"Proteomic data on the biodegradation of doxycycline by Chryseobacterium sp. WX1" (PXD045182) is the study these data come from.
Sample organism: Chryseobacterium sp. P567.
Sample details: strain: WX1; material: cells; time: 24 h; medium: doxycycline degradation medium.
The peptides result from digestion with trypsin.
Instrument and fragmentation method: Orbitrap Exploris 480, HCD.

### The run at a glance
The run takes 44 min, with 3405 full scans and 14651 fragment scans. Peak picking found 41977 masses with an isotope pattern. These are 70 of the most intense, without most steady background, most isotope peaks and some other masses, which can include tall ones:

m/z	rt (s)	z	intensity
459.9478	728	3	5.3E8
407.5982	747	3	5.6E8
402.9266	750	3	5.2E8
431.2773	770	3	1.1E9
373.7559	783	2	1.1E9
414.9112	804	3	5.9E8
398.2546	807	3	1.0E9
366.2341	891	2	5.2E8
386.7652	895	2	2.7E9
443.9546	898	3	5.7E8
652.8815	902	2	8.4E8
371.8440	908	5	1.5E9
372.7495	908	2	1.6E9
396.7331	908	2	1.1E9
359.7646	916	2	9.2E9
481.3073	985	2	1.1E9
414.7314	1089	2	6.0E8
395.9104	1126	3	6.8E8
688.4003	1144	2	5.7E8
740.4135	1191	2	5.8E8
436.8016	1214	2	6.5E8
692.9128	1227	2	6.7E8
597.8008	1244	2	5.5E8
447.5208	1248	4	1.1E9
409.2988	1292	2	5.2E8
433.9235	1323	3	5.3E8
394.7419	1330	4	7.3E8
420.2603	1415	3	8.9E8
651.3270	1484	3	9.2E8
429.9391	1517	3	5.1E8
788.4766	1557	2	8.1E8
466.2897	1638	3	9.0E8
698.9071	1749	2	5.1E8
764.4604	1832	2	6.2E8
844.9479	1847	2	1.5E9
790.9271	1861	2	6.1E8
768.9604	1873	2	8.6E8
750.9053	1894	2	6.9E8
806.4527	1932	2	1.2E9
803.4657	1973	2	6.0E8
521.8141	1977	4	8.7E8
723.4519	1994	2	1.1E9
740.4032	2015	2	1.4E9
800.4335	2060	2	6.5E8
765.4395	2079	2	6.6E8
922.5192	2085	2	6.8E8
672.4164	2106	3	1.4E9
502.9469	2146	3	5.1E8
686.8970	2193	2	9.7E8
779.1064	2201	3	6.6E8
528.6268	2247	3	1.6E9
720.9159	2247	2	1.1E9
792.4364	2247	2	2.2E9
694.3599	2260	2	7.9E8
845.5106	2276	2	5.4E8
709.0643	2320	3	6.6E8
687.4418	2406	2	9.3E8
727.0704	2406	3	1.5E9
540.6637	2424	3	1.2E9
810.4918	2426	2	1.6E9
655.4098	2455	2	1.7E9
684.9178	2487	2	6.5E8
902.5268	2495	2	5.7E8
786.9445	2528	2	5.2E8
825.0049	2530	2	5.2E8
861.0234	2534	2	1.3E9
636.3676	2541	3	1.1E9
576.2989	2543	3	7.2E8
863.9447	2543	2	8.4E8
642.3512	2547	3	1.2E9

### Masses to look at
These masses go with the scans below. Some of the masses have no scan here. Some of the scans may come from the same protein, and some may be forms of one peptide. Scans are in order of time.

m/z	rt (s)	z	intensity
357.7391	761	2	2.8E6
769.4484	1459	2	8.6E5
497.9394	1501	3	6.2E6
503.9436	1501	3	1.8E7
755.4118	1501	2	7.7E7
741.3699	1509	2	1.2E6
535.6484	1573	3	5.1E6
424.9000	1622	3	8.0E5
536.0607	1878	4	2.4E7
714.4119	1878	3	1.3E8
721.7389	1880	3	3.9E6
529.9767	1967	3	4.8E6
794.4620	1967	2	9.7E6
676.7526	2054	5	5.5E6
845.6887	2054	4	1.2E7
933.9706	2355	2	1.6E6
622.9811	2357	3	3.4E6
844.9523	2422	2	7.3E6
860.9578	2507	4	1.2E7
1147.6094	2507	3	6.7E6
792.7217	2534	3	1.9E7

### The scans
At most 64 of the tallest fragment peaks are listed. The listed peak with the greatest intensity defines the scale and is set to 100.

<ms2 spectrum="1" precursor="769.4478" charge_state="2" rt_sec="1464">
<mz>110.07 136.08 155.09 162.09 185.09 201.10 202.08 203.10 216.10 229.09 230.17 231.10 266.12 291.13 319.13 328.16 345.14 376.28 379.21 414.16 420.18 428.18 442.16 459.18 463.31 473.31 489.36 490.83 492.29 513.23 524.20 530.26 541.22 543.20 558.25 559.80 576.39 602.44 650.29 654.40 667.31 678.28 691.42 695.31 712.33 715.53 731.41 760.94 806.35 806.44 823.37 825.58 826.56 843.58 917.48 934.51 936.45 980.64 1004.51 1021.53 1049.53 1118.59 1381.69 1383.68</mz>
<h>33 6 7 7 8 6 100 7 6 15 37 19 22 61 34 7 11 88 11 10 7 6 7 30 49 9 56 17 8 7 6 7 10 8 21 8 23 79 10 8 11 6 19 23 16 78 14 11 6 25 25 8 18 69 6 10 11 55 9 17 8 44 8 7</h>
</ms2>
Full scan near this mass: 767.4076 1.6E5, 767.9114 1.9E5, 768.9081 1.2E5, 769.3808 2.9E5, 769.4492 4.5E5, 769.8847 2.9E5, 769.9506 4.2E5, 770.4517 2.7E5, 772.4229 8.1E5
Possible peptides: {"TENNVHQILLK[TMT6plex]": "99%"}
Ion assignments: 110.07 = imm(H), 201.10 = internal NN-CO, 203.10 = a2, 229.09 = internal NN, 230.17 = whole tag, 231.10 = b2, 266.12 = internal HQ, 328.16 = internal NNV, 345.14 = b3, 376.28 = y1, 379.21 = internal HQI, 442.16 = b4-NH3, 459.18 = b4, 489.36 = y2, 490.83 = y6++, 492.29 = internal HQIL, 530.26 = a5, 541.22 = b5-NH3, 558.25 = b5, 602.44 = y3, 654.40 = y9++, 667.31 = a6, 678.28 = b6-NH3, 695.31 = b6, 715.53 = y4, 760.94 = p-NH3++, 823.37 = b7, 826.56 = y5-NH3, 843.58 = y5, 936.45 = b8, 980.64 = y6, 1049.53 = b9

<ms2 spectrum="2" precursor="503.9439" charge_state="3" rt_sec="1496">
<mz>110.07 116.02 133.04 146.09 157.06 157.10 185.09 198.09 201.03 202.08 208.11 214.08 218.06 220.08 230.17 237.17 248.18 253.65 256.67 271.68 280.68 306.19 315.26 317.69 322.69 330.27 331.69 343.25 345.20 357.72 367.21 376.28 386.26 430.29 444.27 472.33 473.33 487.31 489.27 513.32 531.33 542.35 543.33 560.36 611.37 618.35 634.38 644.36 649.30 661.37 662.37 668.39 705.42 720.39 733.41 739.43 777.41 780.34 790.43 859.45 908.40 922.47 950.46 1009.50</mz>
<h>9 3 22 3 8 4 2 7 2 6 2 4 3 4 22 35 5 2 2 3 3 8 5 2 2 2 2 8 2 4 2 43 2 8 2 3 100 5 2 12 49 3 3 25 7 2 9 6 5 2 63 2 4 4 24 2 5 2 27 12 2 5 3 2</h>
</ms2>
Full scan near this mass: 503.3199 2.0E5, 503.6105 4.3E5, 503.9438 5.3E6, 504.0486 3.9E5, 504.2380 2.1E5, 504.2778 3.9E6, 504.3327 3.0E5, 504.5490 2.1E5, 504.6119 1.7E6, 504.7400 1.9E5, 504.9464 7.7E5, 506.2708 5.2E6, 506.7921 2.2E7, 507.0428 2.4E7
Possible peptides: {"[TMT6plex]-ISTMAGC[Carbamidomethyl]SPK[TMT6plex]": "99%"}
Ion assignments: 133.04 = imm(C(cam)), 157.10 = internal SP-CO, 185.09 = internal SP, 218.06 = internal GC[Carbamidomethyl], 230.17 = whole tag, 237.17 = y2++, 271.68 = y3-H2O++, 280.68 = y3++, 315.26 = a1, 343.25 = b1, 376.28 = y1, 430.29 = b2, 473.33 = y2, 513.32 = b3-H2O, 531.33 = b3, 542.35 = y3-H2O, 543.33 = y3-NH3, 560.36 = y3, 634.38 = a4, 644.36 = b4-H2O, 662.37 = b4, 705.42 = a5, 720.39 = y4, 733.41 = b5, 777.41 = y5, 790.43 = b6, 922.47 = a7, 950.46 = b7

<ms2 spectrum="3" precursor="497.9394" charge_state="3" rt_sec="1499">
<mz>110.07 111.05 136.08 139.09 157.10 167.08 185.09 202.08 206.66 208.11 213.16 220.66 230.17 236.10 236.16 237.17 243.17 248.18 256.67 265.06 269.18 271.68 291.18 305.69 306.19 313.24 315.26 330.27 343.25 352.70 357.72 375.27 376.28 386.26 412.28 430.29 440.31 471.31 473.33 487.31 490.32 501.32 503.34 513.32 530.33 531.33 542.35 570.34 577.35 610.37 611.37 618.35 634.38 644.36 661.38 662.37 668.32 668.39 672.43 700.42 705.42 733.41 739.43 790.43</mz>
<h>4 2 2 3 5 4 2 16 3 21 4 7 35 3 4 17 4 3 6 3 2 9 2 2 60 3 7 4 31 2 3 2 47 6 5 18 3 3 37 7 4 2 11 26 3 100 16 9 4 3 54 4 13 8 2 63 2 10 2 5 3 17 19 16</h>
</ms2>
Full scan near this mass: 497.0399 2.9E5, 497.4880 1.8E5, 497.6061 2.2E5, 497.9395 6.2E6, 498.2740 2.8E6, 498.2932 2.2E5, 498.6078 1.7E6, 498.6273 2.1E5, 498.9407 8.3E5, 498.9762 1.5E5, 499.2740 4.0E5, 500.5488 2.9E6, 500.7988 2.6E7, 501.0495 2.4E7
Against scan 2, the neutral mass is about 18.01 Da lighter. Shared peaks include scan 2's b2, b3, b4, b5, b6, y1, y2 and y2++. Moved by the same mass, divided by the ion's charge: that scan's y3 to 542.35, y3++ to 271.68.
Possible peptides: {"[TMT6plex]-ISTMAGC[Carbamidomethyl]S[Dehydrated]PK[TMT6plex]": "90%"}
Ion assignments: 139.09 = internal S[Dehydrated]P-CO, 167.08 = internal S[Dehydrated]P, 230.17 = whole tag, 237.17 = y2++, 271.68 = y3++, 315.26 = a1, 343.25 = b1, 376.28 = y1, 412.28 = b2-H2O, 430.29 = b2, 473.33 = y2, 503.34 = a3, 513.32 = b3-H2O, 531.33 = b3, 542.35 = y3, 634.38 = a4, 644.36 = b4-H2O, 662.37 = b4, 705.42 = a5, 733.41 = b5, 790.43 = b6

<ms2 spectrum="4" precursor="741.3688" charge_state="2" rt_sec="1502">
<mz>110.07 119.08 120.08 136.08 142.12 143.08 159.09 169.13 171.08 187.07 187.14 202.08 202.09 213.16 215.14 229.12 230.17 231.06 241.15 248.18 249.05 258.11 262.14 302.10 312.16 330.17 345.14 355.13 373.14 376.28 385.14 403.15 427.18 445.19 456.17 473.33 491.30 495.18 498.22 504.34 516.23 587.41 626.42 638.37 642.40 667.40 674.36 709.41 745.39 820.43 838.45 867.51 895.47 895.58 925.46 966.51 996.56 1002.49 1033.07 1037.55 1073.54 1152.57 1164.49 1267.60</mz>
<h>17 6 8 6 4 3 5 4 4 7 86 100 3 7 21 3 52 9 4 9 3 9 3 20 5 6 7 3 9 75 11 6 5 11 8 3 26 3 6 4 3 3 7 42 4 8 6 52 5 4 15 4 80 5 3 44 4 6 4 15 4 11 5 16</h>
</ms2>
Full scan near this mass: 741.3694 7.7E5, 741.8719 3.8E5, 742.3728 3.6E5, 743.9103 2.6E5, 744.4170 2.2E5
Possible peptides: {"TIDDAAGEAFDK[TMT6plex]": "99%"}
Ion assignments: 120.08 = imm(F), 143.08 = internal AA, 187.07 = internal DA, 187.14 = a2, 215.14 = b2, 229.12 = internal ID, 230.17 = whole tag, 231.06 = internal DD, 258.11 = internal DAA, 302.10 = internal DDA, 312.16 = b3-H2O, 330.17 = b3, 373.14 = internal DDAA, 376.28 = y1, 427.18 = b4-H2O, 445.19 = b4, 491.30 = y2, 498.22 = b5-H2O, 516.23 = b5, 638.37 = y3, 709.41 = y4, 820.43 = y5-H2O, 838.45 = y5, 895.47 = y6, 966.51 = y7, 1037.55 = y8, 1152.57 = y9, 1267.60 = y10

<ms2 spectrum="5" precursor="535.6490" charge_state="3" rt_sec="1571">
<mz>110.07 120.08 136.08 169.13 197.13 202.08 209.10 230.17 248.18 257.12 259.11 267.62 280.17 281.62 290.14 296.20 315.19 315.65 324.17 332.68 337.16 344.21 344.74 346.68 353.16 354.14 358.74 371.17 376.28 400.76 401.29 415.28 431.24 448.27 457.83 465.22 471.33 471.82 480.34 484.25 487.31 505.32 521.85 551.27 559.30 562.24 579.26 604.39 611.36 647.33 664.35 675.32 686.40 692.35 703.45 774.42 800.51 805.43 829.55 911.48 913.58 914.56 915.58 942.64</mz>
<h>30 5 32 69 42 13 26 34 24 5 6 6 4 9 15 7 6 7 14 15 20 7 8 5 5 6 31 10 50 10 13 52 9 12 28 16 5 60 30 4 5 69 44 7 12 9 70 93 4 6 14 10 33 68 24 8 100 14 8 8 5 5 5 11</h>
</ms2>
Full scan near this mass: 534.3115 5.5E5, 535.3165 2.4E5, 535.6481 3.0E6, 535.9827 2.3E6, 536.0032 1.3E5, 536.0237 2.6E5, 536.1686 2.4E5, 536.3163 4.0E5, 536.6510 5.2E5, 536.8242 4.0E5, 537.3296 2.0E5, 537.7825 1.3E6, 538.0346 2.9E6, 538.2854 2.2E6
Possible peptides: {"AHQQNIIPVVEK[TMT6plex]": "99%"}
Ion assignments: 110.07 = imm(H), 169.13 = internal PV-CO, 197.13 = internal PV, 209.10 = b2, 230.17 = whole tag, 257.12 = internal QQ, 281.62 = b5-NH3++, 290.14 = b5++, 296.20 = internal PVV, 337.16 = b3, 346.68 = b6++, 371.17 = internal QQN, 376.28 = y1, 400.76 = y5++, 465.22 = b4, 484.25 = internal QQNI, 487.31 = y2-H2O, 505.32 = y2, 551.27 = a5, 562.24 = b5-NH3, 579.26 = b5, 604.39 = y3, 664.35 = a6, 675.32 = b6-NH3, 692.35 = b6, 703.45 = y4, 800.51 = y5, 805.43 = b7

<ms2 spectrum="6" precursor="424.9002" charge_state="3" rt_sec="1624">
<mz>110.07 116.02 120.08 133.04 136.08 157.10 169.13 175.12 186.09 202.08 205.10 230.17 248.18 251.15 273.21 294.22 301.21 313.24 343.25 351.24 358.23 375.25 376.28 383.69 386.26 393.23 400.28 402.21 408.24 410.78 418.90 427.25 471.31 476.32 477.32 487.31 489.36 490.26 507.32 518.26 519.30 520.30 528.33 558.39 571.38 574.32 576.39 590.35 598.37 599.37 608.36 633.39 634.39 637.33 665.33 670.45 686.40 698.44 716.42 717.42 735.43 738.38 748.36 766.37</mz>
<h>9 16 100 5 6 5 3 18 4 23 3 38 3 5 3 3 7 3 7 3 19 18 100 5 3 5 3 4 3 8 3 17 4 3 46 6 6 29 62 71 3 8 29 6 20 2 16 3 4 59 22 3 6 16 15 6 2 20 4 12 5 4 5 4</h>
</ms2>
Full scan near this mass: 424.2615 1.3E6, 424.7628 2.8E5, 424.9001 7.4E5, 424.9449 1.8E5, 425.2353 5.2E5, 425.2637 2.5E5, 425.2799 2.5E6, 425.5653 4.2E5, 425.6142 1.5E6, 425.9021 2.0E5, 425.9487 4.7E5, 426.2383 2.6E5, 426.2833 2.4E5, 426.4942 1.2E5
Possible peptides: {"[TMT6plex]-AGC[Carbamidomethyl]FTMK[TMT6plex]": "99%"}
Ion assignments: 120.08 = imm(F), 133.04 = imm(C(cam)), 230.17 = whole tag, 273.21 = a1, 301.21 = b1, 358.23 = b2, 376.28 = y1, 418.90 = p-H2O+++, 490.26 = a3, 507.32 = y2, 518.26 = b3, 590.35 = y3-H2O, 608.36 = y3, 637.33 = a4, 665.33 = b4, 738.38 = a5, 748.36 = b5-H2O, 766.37 = b5

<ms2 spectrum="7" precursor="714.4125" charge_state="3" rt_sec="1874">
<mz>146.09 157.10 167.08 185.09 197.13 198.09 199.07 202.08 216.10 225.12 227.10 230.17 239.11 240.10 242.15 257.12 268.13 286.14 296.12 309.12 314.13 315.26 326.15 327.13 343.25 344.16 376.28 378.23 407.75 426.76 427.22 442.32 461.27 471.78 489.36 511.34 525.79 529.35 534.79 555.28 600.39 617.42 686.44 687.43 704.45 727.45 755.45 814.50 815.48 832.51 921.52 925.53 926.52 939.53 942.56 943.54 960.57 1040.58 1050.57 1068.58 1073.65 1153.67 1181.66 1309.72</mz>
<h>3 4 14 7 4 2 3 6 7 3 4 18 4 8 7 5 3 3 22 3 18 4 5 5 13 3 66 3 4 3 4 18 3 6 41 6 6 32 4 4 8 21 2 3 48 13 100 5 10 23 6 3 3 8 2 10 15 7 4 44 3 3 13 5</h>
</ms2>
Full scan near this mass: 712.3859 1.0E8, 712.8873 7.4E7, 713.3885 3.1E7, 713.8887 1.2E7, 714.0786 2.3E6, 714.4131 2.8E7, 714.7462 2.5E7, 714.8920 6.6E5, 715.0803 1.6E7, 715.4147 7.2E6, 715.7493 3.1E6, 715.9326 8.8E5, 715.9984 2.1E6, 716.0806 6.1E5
Possible peptides: {"[TMT6plex]-IVSPEPSEIQQSQIK[TMT6plex]": "99%"}
Ion assignments: 157.10 = internal SP-CO, 167.08 = internal SP-H2O, 185.09 = internal SP, 198.09 = internal QS-H2O, 216.10 = internal QS, 227.10 = internal PE, 230.17 = whole tag, 242.15 = internal IQ, 257.12 = internal QQ, 296.12 = internal SPE-H2O, 314.13 = internal SPE, 315.26 = a1, 326.15 = internal QQS-H2O, 343.25 = b1, 344.16 = internal QQS, 376.28 = y1, 407.75 = y5-H2O++, 427.22 = internal PSEI, 442.32 = b2, 471.78 = y6-H2O++, 489.36 = y2, 511.34 = b3-H2O, 529.35 = b3, 555.28 = internal PSEIQ, 600.39 = y3-NH3, 617.42 = y3, 686.44 = y4-H2O, 687.43 = y4-NH3, 704.45 = y4, 727.45 = a5, 755.45 = b5, 814.50 = y5-H2O, 815.48 = y5-NH3, 832.51 = y5, 921.52 = b7-H2O, 939.53 = b7, 942.56 = y6-H2O, 943.54 = y6-NH3, 960.57 = y6, 1040.58 = a8, 1050.57 = b8-H2O, 1068.58 = b8, 1073.65 = y7, 1153.67 = a9, 1181.66 = b9, 1309.72 = b10

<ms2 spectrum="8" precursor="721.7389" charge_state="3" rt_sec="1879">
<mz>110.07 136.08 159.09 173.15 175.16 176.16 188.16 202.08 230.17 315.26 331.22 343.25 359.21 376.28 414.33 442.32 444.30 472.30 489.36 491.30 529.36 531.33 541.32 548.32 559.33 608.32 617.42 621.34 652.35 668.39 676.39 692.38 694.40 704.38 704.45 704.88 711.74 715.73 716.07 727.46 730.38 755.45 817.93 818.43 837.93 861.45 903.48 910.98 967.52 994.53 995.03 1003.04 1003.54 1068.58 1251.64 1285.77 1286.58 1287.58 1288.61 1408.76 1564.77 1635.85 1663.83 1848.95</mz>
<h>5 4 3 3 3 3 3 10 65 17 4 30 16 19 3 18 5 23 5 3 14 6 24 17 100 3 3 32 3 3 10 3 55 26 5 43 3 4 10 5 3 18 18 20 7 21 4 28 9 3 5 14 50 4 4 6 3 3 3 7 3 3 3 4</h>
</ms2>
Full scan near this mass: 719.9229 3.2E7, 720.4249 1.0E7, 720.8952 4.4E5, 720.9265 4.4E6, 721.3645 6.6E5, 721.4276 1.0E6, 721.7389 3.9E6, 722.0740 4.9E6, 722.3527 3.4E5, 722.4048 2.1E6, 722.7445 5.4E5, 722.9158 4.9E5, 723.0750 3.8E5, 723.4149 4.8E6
Possible peptides: no reliable match

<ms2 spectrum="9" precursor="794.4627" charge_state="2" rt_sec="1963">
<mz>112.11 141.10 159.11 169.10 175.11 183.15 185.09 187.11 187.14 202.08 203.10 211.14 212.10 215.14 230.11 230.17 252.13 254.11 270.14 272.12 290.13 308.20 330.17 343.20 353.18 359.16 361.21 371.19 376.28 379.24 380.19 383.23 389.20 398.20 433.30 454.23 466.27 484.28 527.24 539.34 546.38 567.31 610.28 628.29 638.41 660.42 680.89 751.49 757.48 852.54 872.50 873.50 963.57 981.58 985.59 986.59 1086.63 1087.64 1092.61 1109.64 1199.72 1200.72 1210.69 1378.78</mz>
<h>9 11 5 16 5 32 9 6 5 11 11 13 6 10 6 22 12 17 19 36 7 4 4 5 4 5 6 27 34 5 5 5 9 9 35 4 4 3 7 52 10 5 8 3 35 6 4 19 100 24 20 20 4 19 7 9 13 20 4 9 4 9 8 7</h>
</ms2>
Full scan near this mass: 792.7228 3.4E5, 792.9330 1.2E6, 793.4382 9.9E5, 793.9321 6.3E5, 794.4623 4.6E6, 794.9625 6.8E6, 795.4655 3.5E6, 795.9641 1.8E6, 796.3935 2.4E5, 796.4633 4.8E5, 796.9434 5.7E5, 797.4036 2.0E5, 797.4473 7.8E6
Possible peptides: {"TTSVITLDPNIGK[TMT6plex]": "99%"}
Ion assignments: 175.11 = a2, 185.09 = b2-H2O, 203.10 = b2, 230.17 = whole tag, 272.12 = b3-H2O, 290.13 = b3, 330.17 = internal TLD, 361.21 = a4, 371.19 = b4-H2O, 376.28 = y1, 389.20 = b4, 433.30 = y2, 484.28 = b5-H2O, 546.38 = y3, 660.42 = y4, 757.48 = y5, 872.50 = y6, 873.50 = y6 13C, 985.59 = y7, 986.59 = y7 13C, 1086.63 = y8, 1199.72 = y9

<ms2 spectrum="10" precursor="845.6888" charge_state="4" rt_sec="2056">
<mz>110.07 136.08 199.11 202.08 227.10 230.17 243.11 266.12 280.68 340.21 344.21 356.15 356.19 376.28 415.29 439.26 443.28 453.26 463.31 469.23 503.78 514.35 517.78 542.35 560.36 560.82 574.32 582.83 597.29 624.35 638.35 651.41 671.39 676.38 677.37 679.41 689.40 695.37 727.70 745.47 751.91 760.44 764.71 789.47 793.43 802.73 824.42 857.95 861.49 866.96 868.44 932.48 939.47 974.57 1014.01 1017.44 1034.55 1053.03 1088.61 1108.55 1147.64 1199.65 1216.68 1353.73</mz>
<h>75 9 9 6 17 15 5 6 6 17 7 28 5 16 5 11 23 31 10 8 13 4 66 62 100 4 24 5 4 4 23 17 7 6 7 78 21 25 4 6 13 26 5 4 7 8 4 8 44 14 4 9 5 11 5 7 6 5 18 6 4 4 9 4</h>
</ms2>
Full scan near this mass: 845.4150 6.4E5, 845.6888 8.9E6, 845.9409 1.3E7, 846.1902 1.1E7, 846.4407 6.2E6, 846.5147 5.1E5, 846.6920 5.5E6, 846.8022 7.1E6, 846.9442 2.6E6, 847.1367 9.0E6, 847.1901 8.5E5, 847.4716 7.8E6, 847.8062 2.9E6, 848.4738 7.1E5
Possible peptides: {"[TMT6plex]-NVVHPEEIQNLTEMYHQNITAEPSK[TMT6plex]": "99%"}
Ion assignments: 110.07 = imm(H), 136.08 = imm(Y), 199.11 = internal PE-CO, 227.10 = internal PE, 230.17 = whole tag, 243.11 = internal QN, 266.12 = internal HQ, 280.68 = y3++, 340.21 = b4++, 344.21 = b1, 356.15 = internal PEE, 376.28 = y1, 415.29 = a2, 443.28 = b2, 453.26 = b6++, 463.31 = y2, 469.23 = internal PEEI, 514.35 = a3, 517.78 = b7++, 542.35 = b3, 560.36 = y3, 574.32 = b8++, 597.29 = internal PEEIQ, 638.35 = b9++, 651.41 = a4, 671.39 = y4-H2O, 677.37 = y10++, 679.41 = b4, 689.40 = y4, 695.37 = b10++, 751.91 = b11++, 760.44 = y5, 764.71 = b17+++, 793.43 = b12-H2O++, 802.73 = b18+++, 824.42 = y12++, 857.95 = b13-H2O++, 861.49 = y6, 866.96 = b13++, 932.48 = b14++, 939.47 = y14++, 974.57 = y7, 1014.01 = b15++, 1034.55 = b7, 1053.03 = y16++, 1088.61 = y8, 1108.55 = y17-NH3++, 1147.64 = b8, 1199.65 = y9-NH3, 1216.68 = y9, 1353.73 = y10

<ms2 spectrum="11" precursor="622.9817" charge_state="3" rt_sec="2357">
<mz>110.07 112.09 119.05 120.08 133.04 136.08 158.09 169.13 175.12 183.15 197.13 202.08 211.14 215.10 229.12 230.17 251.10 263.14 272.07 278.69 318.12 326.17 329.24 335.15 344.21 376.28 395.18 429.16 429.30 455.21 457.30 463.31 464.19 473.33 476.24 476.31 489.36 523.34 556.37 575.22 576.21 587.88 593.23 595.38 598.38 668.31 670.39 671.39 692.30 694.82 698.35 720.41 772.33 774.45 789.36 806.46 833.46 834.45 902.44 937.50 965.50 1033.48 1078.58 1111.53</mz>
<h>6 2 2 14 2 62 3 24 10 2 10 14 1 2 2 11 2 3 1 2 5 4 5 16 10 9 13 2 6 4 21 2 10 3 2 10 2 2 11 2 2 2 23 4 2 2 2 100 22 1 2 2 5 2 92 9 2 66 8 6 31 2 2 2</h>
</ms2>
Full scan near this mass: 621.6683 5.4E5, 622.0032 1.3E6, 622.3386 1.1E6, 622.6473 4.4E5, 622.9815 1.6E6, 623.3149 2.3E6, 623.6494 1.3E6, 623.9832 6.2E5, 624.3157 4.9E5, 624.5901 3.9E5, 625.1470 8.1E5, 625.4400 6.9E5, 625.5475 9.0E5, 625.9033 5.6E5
Possible peptides: {"[TMT6plex]-NIVDYMLPVEEC[Carbamidomethyl]R": "99%"}
Ion assignments: 112.09 = imm(R-NH3), 133.04 = imm(C(cam)), 136.08 = imm(Y), 158.09 = y1-NH3, 169.13 = internal PV-CO, 175.12 = y1, 183.15 = internal LP-CO, 197.13 = internal PV, 211.14 = internal LP, 215.10 = internal VD, 229.12 = internal VE, 230.17 = whole tag, 318.12 = y2-NH3, 326.17 = internal PVE, 335.15 = y2, 344.21 = b1, 395.18 = y6++, 429.30 = a2, 455.21 = internal PVEE, 457.30 = b2, 464.19 = y3, 556.37 = b3, 575.22 = y4-H2O, 576.21 = y4-NH3, 593.23 = y4, 671.39 = b4, 692.30 = y5, 772.33 = y6-NH3, 789.36 = y6, 806.46 = a5, 834.45 = b5, 902.44 = y7, 937.50 = a6, 965.50 = b6, 1033.48 = y8, 1078.58 = b7

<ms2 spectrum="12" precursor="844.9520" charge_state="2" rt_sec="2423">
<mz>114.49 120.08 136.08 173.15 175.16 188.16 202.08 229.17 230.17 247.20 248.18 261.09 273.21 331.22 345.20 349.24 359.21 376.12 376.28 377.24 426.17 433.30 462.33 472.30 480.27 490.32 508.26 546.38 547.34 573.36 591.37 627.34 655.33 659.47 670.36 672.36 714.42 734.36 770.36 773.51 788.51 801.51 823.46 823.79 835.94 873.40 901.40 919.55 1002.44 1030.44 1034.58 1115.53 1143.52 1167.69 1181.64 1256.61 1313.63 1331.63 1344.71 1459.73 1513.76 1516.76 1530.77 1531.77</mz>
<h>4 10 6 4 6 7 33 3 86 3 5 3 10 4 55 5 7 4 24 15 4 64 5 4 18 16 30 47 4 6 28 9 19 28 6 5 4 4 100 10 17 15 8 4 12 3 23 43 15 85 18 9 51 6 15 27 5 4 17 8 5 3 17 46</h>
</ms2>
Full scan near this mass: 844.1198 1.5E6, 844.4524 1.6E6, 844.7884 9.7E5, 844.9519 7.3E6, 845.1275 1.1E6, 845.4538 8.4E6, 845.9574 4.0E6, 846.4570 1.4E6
Possible peptides: {"[TMT6plex]-DYFDMEIIGK[TMT6plex]": "99%"}
Ion assignments: 120.08 = imm(F), 136.08 = imm(Y), 230.17 = whole tag, 261.09 = internal ME, 345.20 = b1, 376.12 = internal DME, 376.28 = y1, 426.17 = internal YFD, 433.30 = y2, 480.27 = a2, 508.26 = b2, 546.38 = y3, 627.34 = a3, 655.33 = b3, 659.47 = y4, 770.36 = b4, 788.51 = y5, 835.94 = p-H2O++, 873.40 = a5, 901.40 = b5, 919.55 = y6, 1002.44 = a6, 1030.44 = b6, 1034.58 = y7, 1115.53 = a7, 1143.52 = b7, 1181.64 = y8, 1256.61 = b8, 1313.63 = b9, 1344.71 = y9

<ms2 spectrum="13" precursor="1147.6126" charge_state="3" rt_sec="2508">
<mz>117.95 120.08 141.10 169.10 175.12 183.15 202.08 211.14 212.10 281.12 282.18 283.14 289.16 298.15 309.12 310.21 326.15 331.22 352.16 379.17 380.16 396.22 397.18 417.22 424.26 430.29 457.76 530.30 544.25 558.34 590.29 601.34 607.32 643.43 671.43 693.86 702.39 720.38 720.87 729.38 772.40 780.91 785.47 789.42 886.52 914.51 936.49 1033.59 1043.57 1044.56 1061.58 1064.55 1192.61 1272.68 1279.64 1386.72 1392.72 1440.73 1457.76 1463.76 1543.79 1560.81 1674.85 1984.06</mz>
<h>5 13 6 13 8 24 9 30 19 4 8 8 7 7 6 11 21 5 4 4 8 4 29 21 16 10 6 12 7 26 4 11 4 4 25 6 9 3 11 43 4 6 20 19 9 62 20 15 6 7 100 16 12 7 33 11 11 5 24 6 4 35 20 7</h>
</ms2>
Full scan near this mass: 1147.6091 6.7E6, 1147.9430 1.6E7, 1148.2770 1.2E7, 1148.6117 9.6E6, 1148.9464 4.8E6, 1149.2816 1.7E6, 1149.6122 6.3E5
Possible peptides: {"[TMT6plex]-TVQINEFPNNAPLVNPALSQQFSTAIQNR": "99%"}
Ion assignments: 120.08 = imm(F), 141.10 = internal AP-CO, 169.10 = internal AP, 175.12 = y1, 183.15 = internal PL-CO, 211.14 = internal PL, 212.10 = internal PN, 282.18 = internal APL, 283.14 = internal NAP, 289.16 = y2, 310.21 = internal PLV, 326.15 = internal PNN, 331.22 = b1, 396.22 = internal NAPL, 397.18 = internal PNNA, 417.22 = y3, 424.26 = internal PLVN, 430.29 = b2, 530.30 = y4, 558.34 = b3, 601.34 = y5, 607.32 = internal PNNAPL, 643.43 = a4, 671.43 = b4, 702.39 = y6, 772.40 = y7-NH3, 780.91 = y14++, 785.47 = b5, 789.42 = y7, 886.52 = a6, 914.51 = b6, 936.49 = y8, 1033.59 = a7, 1043.57 = b7-H2O, 1044.56 = b7-NH3, 1061.58 = b7, 1064.55 = y9, 1192.61 = y10, 1272.68 = b9, 1279.64 = y11, 1386.72 = b10, 1392.72 = y12, 1440.73 = b11-NH3, 1457.76 = b11, 1463.76 = y13, 1543.79 = y14-NH3, 1560.81 = y14, 1674.85 = y15, 1984.06 = y18

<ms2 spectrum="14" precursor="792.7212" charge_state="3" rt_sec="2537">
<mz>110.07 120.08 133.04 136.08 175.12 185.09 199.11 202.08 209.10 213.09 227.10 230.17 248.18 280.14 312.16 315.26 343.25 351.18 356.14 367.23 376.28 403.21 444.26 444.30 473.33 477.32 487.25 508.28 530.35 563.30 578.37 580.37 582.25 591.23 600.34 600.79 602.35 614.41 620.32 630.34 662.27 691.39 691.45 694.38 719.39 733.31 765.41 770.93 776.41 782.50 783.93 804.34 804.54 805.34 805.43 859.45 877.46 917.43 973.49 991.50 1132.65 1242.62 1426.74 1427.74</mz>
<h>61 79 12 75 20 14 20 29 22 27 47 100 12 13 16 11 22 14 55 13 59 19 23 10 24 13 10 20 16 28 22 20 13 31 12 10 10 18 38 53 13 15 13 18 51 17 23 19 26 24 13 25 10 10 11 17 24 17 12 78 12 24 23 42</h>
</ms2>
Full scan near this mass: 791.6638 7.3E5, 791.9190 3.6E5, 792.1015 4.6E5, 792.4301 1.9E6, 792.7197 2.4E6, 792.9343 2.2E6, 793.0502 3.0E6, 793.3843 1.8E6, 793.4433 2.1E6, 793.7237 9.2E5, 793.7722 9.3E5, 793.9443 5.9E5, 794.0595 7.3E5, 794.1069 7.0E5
Possible peptides: {"[TMT6plex]-FADGVGTNPEELLAAAHAGC[Carbamidomethyl]F": "99%"}
Ion assignments: 110.07 = imm(H), 120.08 = imm(F), 133.04 = imm(C(cam)), 230.17 = whole tag, 280.14 = internal AAH, 351.18 = internal AAAH, 356.14 = internal PEE, 563.30 = b3, 591.23 = y5, 620.32 = b4, 662.27 = y6, 691.39 = a5, 719.39 = b5, 733.31 = y7, 776.41 = b6, 804.34 = y8, 859.45 = b7-H2O, 877.46 = b7, 917.43 = y9, 973.49 = b8-H2O, 991.50 = b8

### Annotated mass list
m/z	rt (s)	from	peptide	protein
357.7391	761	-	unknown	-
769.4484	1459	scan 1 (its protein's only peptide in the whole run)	TENNVHQILLK[TMT6plex]	NUDIX domain-containing protein (A0AAD0YSG6) (rests on one peptide)
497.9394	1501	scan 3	[TMT6plex]-ISTMAGC[Carbamidomethyl]S[Dehydrated]PK[TMT6plex]	Iron-sulfur cluster carrier protein (A0A411DJG5)
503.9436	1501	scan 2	[TMT6plex]-ISTMAGC[Carbamidomethyl]SPK[TMT6plex]	Iron-sulfur cluster carrier protein (A0A411DJG5)
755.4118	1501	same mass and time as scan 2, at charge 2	[TMT6plex]-ISTMAGC[Carbamidomethyl]SPK[TMT6plex]	Iron-sulfur cluster carrier protein (A0A411DJG5)
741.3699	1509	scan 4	TIDDAAGEAFDK[TMT6plex]	tsaD
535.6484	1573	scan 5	AHQQNIIPVVEK[TMT6plex]	tsaD
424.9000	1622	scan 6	[TMT6plex]-AGC[Carbamidomethyl]FTMK[TMT6plex]	OsmC family peroxiredoxin (A0A411DRE4)
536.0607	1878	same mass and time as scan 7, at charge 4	[TMT6plex]-IVSPEPSEIQQSQIK[TMT6plex]	Iron-sulfur cluster carrier protein (A0A411DJG5)
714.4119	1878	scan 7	[TMT6plex]-IVSPEPSEIQQSQIK[TMT6plex]	Iron-sulfur cluster carrier protein (A0A411DJG5)
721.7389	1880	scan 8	unknown	-
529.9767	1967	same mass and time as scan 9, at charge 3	TTSVITLDPNIGK[TMT6plex]	OsmC family peroxiredoxin (A0A411DRE4)
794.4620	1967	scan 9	TTSVITLDPNIGK[TMT6plex]	OsmC family peroxiredoxin (A0A411DRE4)
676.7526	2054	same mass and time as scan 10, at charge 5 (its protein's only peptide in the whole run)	[TMT6plex]-NVVHPEEIQNLTEMYHQNITAEPSK[TMT6plex]	mutL (rests on one peptide)
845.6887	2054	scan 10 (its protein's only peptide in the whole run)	[TMT6plex]-NVVHPEEIQNLTEMYHQNITAEPSK[TMT6plex]	mutL (rests on one peptide)
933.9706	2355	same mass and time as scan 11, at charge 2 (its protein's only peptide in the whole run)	[TMT6plex]-NIVDYMLPVEEC[Carbamidomethyl]R	Uncharacterized protein (A0A411DK28) (rests on one peptide)
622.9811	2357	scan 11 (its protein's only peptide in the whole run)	[TMT6plex]-NIVDYMLPVEEC[Carbamidomethyl]R	Uncharacterized protein (A0A411DK28) (rests on one peptide)
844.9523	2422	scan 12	[TMT6plex]-DYFDMEIIGK[TMT6plex]	tsaD
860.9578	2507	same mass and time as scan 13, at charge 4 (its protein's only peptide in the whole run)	[TMT6plex]-TVQINEFPNNAPLVNPALSQQFSTAIQNR	Lipopolysaccharide-assembly (A0A411DU19) (rests on one peptide)
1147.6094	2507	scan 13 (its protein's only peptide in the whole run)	[TMT6plex]-TVQINEFPNNAPLVNPALSQQFSTAIQNR	Lipopolysaccharide-assembly (A0A411DU19) (rests on one peptide)
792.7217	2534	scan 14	[TMT6plex]-FADGVGTNPEELLAAAHAGC[Carbamidomethyl]F	OsmC family peroxiredoxin (A0A411DRE4)

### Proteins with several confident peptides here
- Scans 2, 3 and 7: 2 peptides of Iron-sulfur cluster carrier protein (EU348_04785, A0A411DJG5, Chryseobacterium indologenes). These scans cover residues 69-83 and 357-366 of its 368 residues.
- Scans 4, 5 and 12: 3 peptides of tRNA N6-adenosine threonylcarbamoyltransferase (tsaD, A0A411DQ16, Chryseobacterium indologenes). These scans cover residues 51-62 and 151-172 of its 338 residues.
- Scans 6, 9 and 14: 3 peptides of OsmC family peroxiredoxin (EU348_17860, A0A411DRE4, Chryseobacterium indologenes). These scans cover residues 38-61 and 78-90 of its 139 residues.